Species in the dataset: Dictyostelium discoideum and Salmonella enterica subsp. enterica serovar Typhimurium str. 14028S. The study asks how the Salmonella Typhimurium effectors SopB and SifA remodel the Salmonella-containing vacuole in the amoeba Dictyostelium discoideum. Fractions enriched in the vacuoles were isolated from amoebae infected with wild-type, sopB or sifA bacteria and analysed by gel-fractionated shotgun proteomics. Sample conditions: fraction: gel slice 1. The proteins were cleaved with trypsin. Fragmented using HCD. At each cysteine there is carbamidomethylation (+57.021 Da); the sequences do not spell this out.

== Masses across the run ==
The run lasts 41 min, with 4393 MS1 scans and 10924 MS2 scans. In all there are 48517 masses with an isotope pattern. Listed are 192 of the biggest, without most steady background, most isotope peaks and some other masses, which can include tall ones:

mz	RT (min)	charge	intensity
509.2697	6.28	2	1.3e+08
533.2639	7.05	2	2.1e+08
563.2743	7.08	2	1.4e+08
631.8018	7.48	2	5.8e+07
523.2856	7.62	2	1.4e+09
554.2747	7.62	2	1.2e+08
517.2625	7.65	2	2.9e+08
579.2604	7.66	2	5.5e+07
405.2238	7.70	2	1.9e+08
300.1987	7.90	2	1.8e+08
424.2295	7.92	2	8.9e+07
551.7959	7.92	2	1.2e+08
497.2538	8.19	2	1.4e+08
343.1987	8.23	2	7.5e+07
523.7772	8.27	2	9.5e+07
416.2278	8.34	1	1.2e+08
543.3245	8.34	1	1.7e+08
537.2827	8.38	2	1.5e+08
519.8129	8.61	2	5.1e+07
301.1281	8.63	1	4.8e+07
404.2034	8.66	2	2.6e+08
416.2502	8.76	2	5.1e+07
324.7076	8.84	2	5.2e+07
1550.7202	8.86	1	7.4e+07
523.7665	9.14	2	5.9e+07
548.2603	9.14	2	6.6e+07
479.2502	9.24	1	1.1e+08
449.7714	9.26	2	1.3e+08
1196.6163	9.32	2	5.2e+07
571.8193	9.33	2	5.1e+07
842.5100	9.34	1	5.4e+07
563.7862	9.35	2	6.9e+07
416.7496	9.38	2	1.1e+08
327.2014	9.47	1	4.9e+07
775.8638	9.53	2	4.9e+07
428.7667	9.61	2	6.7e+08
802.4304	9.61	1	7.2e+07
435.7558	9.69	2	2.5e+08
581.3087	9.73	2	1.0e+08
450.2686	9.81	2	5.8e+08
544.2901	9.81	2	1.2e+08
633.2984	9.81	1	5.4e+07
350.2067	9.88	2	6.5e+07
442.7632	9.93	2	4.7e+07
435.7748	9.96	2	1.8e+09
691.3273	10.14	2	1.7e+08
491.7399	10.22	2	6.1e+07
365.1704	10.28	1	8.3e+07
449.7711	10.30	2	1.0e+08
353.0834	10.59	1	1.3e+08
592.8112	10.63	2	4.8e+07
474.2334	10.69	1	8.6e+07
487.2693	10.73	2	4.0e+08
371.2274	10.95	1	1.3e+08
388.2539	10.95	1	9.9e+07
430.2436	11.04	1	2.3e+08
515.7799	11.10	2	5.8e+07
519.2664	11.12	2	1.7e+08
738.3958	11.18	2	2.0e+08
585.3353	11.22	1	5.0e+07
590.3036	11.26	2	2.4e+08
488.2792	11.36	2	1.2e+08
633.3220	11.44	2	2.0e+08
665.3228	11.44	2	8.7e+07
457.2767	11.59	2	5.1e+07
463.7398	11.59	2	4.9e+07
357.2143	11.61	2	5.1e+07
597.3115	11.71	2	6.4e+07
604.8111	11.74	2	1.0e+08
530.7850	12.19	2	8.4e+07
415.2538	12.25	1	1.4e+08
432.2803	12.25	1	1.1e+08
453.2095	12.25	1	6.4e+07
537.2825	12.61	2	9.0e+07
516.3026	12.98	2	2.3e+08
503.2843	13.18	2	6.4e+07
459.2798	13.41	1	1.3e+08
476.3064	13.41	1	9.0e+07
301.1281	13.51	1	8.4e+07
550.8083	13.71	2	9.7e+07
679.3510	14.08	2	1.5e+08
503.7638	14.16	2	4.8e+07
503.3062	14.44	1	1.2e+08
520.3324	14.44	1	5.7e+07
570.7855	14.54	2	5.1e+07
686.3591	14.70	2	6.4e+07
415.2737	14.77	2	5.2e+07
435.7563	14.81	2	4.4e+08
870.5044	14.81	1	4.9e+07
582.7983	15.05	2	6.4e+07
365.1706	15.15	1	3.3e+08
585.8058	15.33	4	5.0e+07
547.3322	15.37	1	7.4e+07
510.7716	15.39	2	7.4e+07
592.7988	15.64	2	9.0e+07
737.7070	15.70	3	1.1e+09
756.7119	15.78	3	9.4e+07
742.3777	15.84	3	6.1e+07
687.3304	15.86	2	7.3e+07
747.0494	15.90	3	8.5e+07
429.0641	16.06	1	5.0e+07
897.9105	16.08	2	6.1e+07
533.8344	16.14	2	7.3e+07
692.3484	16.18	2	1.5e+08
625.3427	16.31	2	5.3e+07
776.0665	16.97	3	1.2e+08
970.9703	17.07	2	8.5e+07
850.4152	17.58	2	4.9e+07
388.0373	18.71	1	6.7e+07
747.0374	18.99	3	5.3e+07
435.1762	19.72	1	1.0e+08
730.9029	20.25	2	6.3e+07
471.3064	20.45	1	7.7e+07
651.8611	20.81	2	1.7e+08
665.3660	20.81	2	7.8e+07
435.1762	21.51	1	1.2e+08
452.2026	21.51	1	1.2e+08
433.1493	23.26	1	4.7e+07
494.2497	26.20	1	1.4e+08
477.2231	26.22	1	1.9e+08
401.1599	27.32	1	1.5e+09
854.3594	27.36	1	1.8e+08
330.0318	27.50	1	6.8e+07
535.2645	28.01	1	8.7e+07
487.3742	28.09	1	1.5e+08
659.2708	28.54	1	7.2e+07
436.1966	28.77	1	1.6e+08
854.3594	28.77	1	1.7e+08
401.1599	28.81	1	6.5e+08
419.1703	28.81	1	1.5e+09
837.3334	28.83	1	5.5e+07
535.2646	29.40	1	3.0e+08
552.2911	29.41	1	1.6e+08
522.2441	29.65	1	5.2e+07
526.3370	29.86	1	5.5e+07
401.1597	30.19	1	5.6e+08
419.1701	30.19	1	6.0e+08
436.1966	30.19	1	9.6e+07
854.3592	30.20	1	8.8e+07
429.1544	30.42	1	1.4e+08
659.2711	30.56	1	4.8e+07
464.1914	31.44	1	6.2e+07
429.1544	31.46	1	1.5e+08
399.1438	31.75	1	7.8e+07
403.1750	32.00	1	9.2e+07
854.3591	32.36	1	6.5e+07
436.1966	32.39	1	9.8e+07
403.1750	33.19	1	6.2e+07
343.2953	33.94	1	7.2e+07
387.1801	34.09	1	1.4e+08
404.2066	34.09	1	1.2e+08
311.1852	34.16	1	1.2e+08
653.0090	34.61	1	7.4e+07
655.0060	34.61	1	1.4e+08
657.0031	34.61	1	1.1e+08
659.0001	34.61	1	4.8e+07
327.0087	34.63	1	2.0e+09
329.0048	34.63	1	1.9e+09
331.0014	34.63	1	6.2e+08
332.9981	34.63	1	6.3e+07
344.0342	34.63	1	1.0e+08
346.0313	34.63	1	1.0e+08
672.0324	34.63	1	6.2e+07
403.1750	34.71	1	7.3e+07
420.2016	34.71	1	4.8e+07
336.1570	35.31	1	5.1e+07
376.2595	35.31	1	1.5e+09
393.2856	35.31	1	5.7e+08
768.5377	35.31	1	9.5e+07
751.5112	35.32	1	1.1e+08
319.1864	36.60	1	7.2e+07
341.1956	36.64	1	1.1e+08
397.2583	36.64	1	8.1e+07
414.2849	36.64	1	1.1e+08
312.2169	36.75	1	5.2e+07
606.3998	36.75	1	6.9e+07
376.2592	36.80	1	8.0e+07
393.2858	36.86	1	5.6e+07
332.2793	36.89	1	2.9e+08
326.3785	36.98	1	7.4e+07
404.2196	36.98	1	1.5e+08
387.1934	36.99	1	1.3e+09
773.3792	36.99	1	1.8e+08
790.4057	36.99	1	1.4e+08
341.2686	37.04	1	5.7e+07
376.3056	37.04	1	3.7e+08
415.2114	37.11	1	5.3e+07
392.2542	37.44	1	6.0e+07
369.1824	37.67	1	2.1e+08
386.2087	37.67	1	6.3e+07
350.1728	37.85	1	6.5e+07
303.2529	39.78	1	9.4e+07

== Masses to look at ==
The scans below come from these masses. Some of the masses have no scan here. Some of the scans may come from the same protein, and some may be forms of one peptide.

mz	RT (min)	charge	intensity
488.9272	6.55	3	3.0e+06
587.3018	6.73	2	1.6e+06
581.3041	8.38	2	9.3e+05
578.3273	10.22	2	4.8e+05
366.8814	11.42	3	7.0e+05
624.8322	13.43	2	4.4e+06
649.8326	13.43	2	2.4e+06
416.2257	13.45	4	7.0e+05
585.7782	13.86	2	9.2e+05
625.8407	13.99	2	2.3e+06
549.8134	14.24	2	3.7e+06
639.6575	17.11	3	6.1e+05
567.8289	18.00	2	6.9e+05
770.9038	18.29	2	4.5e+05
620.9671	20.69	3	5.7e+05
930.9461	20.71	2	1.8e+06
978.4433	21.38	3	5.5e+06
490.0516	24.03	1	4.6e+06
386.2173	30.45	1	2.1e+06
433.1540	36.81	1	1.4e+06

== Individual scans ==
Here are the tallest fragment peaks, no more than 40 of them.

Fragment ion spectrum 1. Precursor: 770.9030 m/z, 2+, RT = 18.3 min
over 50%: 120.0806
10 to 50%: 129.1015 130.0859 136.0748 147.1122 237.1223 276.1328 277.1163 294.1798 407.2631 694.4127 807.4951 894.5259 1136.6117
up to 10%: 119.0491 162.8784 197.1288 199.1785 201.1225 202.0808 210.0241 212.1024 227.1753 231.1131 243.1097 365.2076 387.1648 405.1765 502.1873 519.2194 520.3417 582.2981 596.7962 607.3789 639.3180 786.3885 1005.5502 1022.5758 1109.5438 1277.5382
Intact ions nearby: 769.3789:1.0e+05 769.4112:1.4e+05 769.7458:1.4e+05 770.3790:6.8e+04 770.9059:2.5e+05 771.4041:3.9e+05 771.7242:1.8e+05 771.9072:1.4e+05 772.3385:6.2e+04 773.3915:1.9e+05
Explained peaks: 147.1122 y1 +K, 294.1798 y2 +F, 407.2631 y3 +I, 520.3417 y4 +I, 607.3789 y5 +S, 694.4127 y6 +S, 807.4951 y7 +I, 894.5259 y8 +S, 1022.5758 y9 +Q, 276.1328 b3 +AGF, 405.1765 b4 +E, 519.2194 b5 +N, 129.1015 y1-18, 130.0859 y1-17, 1005.5502 y9-17, 387.1648 b4-18, 502.1873 b5-17, 199.1785 internal II-28, 201.1225 internal SI, 227.1753 internal II, 243.1097 internal NQ, 277.1163 internal FE, 120.0806 imm(F)
Candidate sequences:
  AGFENQSISSIIFK, very strong, 99%
Protein: Transmembrane protein (DDB_G0288293, Q54J51)

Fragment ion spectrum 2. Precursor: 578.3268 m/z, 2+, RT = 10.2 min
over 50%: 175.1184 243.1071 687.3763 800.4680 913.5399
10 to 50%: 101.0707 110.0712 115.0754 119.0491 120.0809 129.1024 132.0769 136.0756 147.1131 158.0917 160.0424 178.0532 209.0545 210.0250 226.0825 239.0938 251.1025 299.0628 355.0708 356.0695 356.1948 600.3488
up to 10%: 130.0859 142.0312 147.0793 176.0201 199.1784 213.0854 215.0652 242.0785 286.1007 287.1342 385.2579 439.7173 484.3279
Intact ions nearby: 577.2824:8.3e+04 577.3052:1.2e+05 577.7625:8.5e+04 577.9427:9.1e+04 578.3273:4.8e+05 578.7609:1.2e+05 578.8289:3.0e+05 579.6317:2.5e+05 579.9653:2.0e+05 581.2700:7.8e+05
Explained peaks: 175.1184 y1 +R, 385.2579 y3 +PL, 600.3488 y5 +SQ, 687.3763 y6 +S, 800.4680 y7 +I, 913.5399 y8 +L, 243.1071 b2 +NQ, 356.1948 b3 +L, 158.0917 y1-17, 226.0825 b2-17, 101.0707 imm(Q)
Candidate sequences:
  NQLISSQPLR, very strong, 99%
Protein: Uncharacterized protein (DG1040, Q75JL4)

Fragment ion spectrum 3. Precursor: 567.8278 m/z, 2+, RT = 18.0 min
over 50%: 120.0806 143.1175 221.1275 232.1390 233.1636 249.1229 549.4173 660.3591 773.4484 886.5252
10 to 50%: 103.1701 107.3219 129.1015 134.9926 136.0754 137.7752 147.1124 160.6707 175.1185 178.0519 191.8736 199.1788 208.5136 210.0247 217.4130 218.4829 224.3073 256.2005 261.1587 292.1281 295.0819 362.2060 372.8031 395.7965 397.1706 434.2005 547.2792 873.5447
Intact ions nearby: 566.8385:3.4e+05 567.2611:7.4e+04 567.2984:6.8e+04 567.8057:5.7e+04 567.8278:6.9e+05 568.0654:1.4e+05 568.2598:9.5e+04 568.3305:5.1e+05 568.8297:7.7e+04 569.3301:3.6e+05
Explained peaks: 175.1185 y1 +R, 232.1390 y2 +G, 434.2005 y4 +SD, 547.2792 y5 +L, 660.3591 y6 +L, 773.4484 y7 +I, 886.5252 y8 +I, 249.1229 b2 +TF, 362.2060 b3 +I, 221.1275 a2, 233.1636 internal FI-28, 261.1587 internal FI, 120.0806 imm(F)
Candidate sequences:
  TFIILLSDGR, very strong, 99%
Protein: NACHT domain-containing protein (DDB_G0293032, Q54CE3)

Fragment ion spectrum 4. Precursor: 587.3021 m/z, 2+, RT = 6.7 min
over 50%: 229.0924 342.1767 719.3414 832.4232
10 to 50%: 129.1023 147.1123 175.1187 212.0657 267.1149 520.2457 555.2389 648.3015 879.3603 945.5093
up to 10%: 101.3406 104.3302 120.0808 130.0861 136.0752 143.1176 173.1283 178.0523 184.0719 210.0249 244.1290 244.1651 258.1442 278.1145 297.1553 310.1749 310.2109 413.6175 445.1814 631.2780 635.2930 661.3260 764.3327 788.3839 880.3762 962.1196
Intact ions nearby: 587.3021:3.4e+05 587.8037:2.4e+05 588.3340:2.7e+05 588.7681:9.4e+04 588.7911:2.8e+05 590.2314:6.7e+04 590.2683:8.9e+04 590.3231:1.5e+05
Explained peaks: 175.1187 y1 +R, 520.2457 y5, 648.3015 y6 +Q, 719.3414 y7 +A, 832.4232 y8 +L, 945.5093 y9 +L, 229.0924 b2 +NN, 342.1767 b3 +L, 631.2780 y6-17, 212.0657 b2-17
Candidate sequences:
  NNLLAQSNSGR, very strong, 99%
Protein: Transmembrane protein (DDB_G0288293, Q54J51)

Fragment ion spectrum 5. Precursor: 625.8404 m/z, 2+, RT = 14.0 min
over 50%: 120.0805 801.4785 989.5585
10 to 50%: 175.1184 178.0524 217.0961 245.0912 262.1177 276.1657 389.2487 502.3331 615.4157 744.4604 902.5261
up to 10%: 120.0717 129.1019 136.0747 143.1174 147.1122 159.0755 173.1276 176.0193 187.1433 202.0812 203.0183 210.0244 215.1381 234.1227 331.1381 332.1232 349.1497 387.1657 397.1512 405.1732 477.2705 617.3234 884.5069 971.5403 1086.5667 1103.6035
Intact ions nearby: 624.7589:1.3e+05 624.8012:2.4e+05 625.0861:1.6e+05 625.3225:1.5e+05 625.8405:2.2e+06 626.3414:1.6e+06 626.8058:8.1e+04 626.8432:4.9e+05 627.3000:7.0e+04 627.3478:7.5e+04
Explained peaks: 175.1184 y1 +R, 276.1657 y2 +T, 389.2487 y3 +L, 502.3331 y4 +L, 615.4157 y5 +L, 744.4604 y6 +E, 801.4785 y7 +G, 902.5261 y8 +T, 989.5585 y9 +S, 1103.6035 y10 +N, 262.1177 b2 +FN, 349.1497 b3 +S, 971.5403 y9-18, 1086.5667 y10-17, 245.0912 b2-17, 331.1381 b3-18, 332.1232 b3-17, 234.1227 a2, 617.3234 precursor-17^2, 159.0755 internal TG, 187.1433 internal LT-28, 202.0812 internal NS, 215.1381 internal LT, 120.0805 imm(F)
Candidate sequences:
  FNSTGELLLTR, very strong, 99%
Protein: NACHT domain-containing protein (DDB_G0293032, Q54CE3)

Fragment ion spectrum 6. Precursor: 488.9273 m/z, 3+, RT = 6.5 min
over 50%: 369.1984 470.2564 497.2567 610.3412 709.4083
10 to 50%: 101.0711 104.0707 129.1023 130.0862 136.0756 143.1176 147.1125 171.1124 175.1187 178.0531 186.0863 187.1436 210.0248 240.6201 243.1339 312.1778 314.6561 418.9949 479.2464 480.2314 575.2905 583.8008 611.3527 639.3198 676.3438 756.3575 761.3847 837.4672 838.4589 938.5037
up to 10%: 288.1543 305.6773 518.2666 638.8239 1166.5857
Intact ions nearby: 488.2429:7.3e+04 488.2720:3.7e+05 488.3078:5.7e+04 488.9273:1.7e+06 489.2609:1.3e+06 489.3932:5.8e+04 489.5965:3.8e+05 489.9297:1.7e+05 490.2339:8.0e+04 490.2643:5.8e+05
Explained peaks: 175.1187 y1 +R, 312.1778 y2 +H, 369.1984 y3 +G, 497.2567 y4 +Q, 610.3412 y5 +L, 305.6773 y5^2, 709.4083 y6 +V, 837.4672 y7 +Q, 583.8008 y10^2 +NNT, 676.3438 y12^2 +GQ, 171.1124 b2 +LG, 756.3575 b7, 479.2464 y4-18, 480.2314 y4-17, 240.6201 y4-17^2, 518.2666 y9-17^2, 575.2905 y10-17^2, 638.8239 y11-18^2, 639.3198 y11-17^2, 143.1176 a2, 186.0863 internal GQ, 101.0711 imm(Q)
Candidate sequences:
  LGQNNTQVLQGHR, very strong, 99%
Protein: NACHT domain-containing protein (DDB_G0293032, Q54CE3)

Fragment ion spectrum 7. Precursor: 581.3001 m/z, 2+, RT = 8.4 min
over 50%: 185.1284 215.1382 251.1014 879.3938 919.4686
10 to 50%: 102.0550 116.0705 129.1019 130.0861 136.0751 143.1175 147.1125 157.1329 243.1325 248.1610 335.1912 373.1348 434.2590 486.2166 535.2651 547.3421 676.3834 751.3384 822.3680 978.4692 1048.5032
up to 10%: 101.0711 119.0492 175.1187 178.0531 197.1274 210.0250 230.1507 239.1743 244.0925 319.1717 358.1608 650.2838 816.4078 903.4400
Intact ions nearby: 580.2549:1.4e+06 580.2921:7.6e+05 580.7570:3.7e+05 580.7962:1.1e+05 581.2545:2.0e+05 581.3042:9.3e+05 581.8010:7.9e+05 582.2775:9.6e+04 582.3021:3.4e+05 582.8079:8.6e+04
Explained peaks: 147.1125 y1 +K, 248.1610 y2 +T, 335.1912 y3 +S, 434.2590 y4 +V, 547.3421 y5 +I, 676.3834 y6 +E, 919.4686 y8 +DQ, 1048.5032 y9 +E, 243.1325 b2 +LE, 358.1608 b3 +D, 486.2166 b4 +Q, 129.1019 y1-18, 130.0861 y1-17, 230.1507 y2-18, 215.1382 a2, 373.1348 internal EDQ, 101.0711 imm(Q), 102.0550 imm(E)
Candidate sequences:
  LEDQEIVSTK, strong, 90%
Protein: S1 motif domain-containing protein (DDB_G0286941, Q54L26)

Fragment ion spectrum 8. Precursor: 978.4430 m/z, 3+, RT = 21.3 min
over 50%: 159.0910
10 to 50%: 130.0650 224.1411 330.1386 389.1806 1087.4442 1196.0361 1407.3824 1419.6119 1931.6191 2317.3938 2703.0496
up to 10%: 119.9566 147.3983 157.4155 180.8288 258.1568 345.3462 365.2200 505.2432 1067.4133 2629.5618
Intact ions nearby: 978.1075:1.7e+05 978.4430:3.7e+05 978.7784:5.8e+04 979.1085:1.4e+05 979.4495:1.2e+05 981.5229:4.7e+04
Explained peaks: no ion series assigned
Candidate sequences: unknown

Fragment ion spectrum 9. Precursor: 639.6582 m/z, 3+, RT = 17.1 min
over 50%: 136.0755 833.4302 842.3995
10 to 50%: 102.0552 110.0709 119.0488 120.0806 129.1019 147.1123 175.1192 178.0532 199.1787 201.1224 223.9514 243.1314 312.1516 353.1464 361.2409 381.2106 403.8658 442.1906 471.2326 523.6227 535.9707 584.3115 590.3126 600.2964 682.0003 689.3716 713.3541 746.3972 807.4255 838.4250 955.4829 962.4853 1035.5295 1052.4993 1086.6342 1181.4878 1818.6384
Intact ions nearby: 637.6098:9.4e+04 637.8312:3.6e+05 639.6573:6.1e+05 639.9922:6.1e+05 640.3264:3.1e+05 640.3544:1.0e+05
Explained peaks: 147.1123 y1 +K, 361.2409 y3 +LT, 590.3126 y5 +ND, 689.3716 y6 +V, 746.3972 y7 +G, 833.4302 y8 +S, 962.4853 y9 +E, 471.2326 b4, 584.3115 b5 +I, 713.3541 b6 +E, 842.3995 b7 +E, 955.4829 b8 +L, 129.1019 y1-18, 243.1314 internal IE, 102.0552 imm(E), 110.0709 imm(H), 136.0755 imm(Y)
Candidate sequences:
  GYIHIEELESGVNDLTK, very strong, 99%
Protein: S1 motif domain-containing protein (DDB_G0286941, Q54L26)

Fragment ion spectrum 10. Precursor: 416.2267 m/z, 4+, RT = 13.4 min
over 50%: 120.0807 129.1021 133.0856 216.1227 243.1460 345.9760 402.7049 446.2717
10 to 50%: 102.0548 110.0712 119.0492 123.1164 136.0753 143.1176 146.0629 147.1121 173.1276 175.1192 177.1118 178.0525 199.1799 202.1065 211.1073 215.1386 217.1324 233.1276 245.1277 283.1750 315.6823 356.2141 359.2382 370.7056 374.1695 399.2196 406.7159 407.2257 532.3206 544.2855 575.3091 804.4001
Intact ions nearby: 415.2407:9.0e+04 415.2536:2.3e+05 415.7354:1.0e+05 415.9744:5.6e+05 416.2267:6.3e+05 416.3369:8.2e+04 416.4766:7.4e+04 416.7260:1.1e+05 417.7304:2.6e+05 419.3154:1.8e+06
Explained peaks: 147.1121 y1 +K, 407.2257 y3 +LM[+15.9949], 544.2855 y4 +H, 804.4001 y6 +PY, 402.7049 y6^2, 129.1021 y1-18, 370.7056 y6-64^2, 102.0548 imm(E), 110.0712 imm(H), 120.0807 imm(F), 136.0753 imm(Y)
Candidate sequences:
  LKPFEELPYHLM[+15.9949]K at M+1, weak, 60%
  another sequence or form, weak, 40%
Protein: NACHT domain-containing protein (DDB_G0293032, Q54CE3), if the peptide is right

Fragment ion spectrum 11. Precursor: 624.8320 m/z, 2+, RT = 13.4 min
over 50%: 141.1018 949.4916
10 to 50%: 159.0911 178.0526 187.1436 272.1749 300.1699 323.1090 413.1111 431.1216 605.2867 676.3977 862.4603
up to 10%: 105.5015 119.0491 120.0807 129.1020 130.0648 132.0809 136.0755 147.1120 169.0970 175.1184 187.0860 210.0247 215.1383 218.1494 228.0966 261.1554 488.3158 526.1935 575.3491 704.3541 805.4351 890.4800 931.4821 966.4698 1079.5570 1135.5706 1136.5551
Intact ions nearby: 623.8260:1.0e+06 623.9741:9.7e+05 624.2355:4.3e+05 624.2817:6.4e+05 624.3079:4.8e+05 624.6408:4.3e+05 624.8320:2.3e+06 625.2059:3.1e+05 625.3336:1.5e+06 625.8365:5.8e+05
Explained peaks: 175.1184 y1 +R, 488.3158 y4 +SLI, 575.3491 y5 +S, 676.3977 y6 +T, 805.4351 y7 +E, 862.4603 y8 +G, 949.4916 y9 +S, 1135.5706 y10 +W, 300.1699 b2 +IW, 931.4821 y9-18, 272.1749 a2, 159.0911 imm(W)
Candidate sequences:
  IWSGETSSLIR, very strong, 99%
Protein: NACHT domain-containing protein (DDB_G0293032, Q54CE3)

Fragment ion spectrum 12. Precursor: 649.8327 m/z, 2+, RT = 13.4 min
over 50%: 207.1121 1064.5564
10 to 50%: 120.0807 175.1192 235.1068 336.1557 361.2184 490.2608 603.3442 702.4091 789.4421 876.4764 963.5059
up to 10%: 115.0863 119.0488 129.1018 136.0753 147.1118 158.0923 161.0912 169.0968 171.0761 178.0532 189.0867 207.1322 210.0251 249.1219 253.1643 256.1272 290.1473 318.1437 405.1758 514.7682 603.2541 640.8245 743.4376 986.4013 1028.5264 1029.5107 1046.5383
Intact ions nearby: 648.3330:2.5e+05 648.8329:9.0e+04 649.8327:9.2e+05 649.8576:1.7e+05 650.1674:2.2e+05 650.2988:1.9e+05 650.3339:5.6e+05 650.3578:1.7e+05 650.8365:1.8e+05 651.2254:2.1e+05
Explained peaks: 175.1192 y1 +R, 361.2184 y3 +SV, 490.2608 y4 +E, 603.3442 y5 +L, 702.4091 y6 +V, 789.4421 y7 +S, 876.4764 y8 +S, 963.5059 y9 +S, 1064.5564 y10 +T, 235.1068 b2 +SF, 336.1557 b3 +T, 158.0923 y1-17, 1046.5383 y10-18, 318.1437 b3-18, 405.1758 b4-18, 207.1121 a2, 640.8245 precursor-18^2, 161.0912 internal TS-28, 171.0761 internal TS-18, 189.0867 internal TS, 249.1219 internal FT, 120.0807 imm(F)
Candidate sequences:
  SFTSSSVLESVR, very strong, 99%
Protein: Transmembrane protein (DDB_G0288293, Q54J51)

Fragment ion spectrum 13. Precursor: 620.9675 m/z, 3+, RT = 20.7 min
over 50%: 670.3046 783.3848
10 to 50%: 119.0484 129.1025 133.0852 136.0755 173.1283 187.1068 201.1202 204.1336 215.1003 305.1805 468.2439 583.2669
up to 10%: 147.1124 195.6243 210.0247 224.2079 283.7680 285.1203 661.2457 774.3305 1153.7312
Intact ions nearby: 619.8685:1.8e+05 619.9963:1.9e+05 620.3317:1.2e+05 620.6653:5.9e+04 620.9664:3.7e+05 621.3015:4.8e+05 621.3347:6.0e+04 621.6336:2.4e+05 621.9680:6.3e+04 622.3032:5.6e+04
Explained peaks: 147.1124 y1 +K, 204.1336 y2 +G, 305.1805 y3 +T, 468.2439 y4 +Y, 583.2669 y5 +D, 670.3046 y6 +S, 783.3848 y7 +L, 215.1003 b2 +VD, 129.1025 y1-18, 661.2457 b6-17, 774.3305 b7-17, 187.1068 a2, 136.0755 imm(Y)
Candidate sequences:
  VDNYGELSSILSDYTGK, very strong, 99%
Protein: NACHT domain-containing protein (DDB_G0293032, Q54CE3)

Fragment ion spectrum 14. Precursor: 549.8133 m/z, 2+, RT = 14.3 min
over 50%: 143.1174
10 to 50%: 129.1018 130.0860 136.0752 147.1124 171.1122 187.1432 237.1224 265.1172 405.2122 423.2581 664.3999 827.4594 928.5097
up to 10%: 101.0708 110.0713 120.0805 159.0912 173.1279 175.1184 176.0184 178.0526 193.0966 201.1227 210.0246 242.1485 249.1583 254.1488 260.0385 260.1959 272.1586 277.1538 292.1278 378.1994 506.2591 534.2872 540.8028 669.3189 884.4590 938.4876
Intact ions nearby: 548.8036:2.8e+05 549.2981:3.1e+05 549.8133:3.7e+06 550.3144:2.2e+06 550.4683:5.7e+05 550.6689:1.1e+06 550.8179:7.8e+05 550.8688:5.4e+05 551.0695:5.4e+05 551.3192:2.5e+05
Explained peaks: 147.1124 y1 +K, 260.1959 y2 +I, 423.2581 y3 +Y, 664.3999 y5 +LQ, 827.4594 y6 +Y, 928.5097 y7 +T, 171.1122 b2 +AV, 272.1586 b3 +T, 129.1018 y1-18, 130.0860 y1-17, 534.2872 y4-17, 254.1488 b3-18, 143.1174 a2, 540.8028 precursor-18^2, 173.1279 internal VT-28, 201.1227 internal VT, 237.1224 internal TY-28, 242.1485 internal LQ, 249.1583 internal YL-28, 265.1172 internal TY, 277.1538 internal YL, 292.1278 internal QY, 378.1994 internal TYL, 405.2122 internal YLQ, 506.2591 internal TYLQ, 101.0708 imm(Q), 136.0752 imm(Y)
Candidate sequences:
  AVTYLQYIK, very strong, 99%
Protein: NACHT domain-containing protein (DDB_G0293032, Q54CE3)

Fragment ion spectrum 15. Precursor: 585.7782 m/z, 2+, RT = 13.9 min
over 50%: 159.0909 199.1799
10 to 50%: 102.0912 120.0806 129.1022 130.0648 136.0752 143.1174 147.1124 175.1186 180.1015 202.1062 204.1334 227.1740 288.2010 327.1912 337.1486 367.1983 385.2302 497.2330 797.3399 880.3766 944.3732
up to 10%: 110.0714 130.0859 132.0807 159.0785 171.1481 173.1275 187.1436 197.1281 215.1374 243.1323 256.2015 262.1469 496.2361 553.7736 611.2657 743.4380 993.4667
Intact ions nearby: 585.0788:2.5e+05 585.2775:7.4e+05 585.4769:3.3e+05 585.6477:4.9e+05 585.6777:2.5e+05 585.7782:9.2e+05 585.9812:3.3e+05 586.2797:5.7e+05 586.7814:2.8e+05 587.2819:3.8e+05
Explained peaks: 147.1124 y1 +K, 204.1334 y2 +G, 367.1983 y3 +Y, 496.2361 y4 +E, 611.2657 y5 +D, 797.3399 y6 +W, 944.3732 y7 +M[+15.9949], 227.1740 b2 +IL, 129.1022 y1-18, 130.0859 y1-17, 880.3766 y7-64, 993.4667 y8-64, 199.1799 a2, 553.7736 precursor-64^2, 136.0752 imm(Y), 159.0909 imm(W)
Candidate sequences:
  ILM[+15.9949]WDEYGK, very strong, 99%
Protein: NACHT domain-containing protein (DDB_G0293032, Q54CE3)

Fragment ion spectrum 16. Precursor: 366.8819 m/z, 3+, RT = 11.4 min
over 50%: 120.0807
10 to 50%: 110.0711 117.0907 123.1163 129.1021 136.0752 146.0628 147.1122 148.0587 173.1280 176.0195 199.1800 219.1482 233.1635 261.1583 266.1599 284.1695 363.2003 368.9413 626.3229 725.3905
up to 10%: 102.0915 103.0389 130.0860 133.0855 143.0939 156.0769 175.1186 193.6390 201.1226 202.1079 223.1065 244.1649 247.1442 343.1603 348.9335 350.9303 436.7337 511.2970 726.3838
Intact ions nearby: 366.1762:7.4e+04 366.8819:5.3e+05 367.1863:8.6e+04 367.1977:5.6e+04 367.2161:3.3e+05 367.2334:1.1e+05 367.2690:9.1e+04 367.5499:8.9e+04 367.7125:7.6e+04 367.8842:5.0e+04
Explained peaks: 147.1122 y1 +K, 284.1695 y2 +H, 511.2970 y4 +QV, 626.3229 y5 +D, 725.3905 y6 +V, 363.2003 y6^2, 436.7337 y7^2 +F, 129.1021 y1-18, 130.0860 y1-17, 266.1599 y2-18, 199.1800 a2, 219.1482 internal FV-28, 233.1635 internal LF-28, 247.1442 internal FV, 261.1583 internal LF, 343.1603 internal VDQ, 110.0711 imm(H), 120.0807 imm(F)
Candidate sequences:
  ILFVDQVHK, very strong, 98%
Protein: S1 motif domain-containing protein (DDB_G0286941, Q54L26)

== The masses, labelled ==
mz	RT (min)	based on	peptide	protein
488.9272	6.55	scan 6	LGQNNTQVLQGHR	NACHT domain-containing protein (Q54CE3)
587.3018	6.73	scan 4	NNLLAQSNSGR	Transmembrane protein (Q54J51)
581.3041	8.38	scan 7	LEDQEIVSTK	S1 motif domain-containing protein (Q54L26)
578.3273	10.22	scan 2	NQLISSQPLR	Uncharacterized protein (Q75JL4)
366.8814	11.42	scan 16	ILFVDQVHK	S1 motif domain-containing protein (Q54L26)
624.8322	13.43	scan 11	IWSGETSSLIR	NACHT domain-containing protein (Q54CE3)
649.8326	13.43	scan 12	SFTSSSVLESVR	Transmembrane protein (Q54J51)
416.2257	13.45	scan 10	LKPFEELPYHLM[+15.9949]K at M+1 (uncertain)	NACHT domain-containing protein (Q54CE3), if the peptide is right
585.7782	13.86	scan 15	ILM[+15.9949]WDEYGK	NACHT domain-containing protein (Q54CE3)
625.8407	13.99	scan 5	FNSTGELLLTR	NACHT domain-containing protein (Q54CE3)
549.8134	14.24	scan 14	AVTYLQYIK	NACHT domain-containing protein (Q54CE3)
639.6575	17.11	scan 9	GYIHIEELESGVNDLTK	S1 motif domain-containing protein (Q54L26)
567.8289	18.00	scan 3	TFIILLSDGR	NACHT domain-containing protein (Q54CE3)
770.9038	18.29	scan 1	AGFENQSISSIIFK	Transmembrane protein (Q54J51)
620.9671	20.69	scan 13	VDNYGELSSILSDYTGK	NACHT domain-containing protein (Q54CE3)
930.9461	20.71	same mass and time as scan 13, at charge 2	VDNYGELSSILSDYTGK	NACHT domain-containing protein (Q54CE3)
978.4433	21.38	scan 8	unknown	-
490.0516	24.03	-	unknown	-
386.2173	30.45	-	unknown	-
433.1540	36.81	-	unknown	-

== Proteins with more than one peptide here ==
- Scans 1, 4 and 12: 3 peptides of Transmembrane protein (DDB_G0288293, Q54J51). These scans cover residues 92-102, 104-115 and 181-194 of its 281 residues.
- Scans 3, 5, 6, 11, 13, 14 and 15: 7 peptides of NACHT domain-containing protein (DDB_G0293032, Q54CE3). These scans cover residues 965-975, 1004-1012, 1223-1235, 1237-1245, 1292-1301, 1403-1413 and 1532-1548 of its 1565 residues. Scan 10 may belong here too.
- Scans 7, 9 and 16: 3 peptides of S1 motif domain-containing protein (DDB_G0286941, Q54L26). These scans cover residues 18-27, 423-431 and 495-511 of its 804 residues.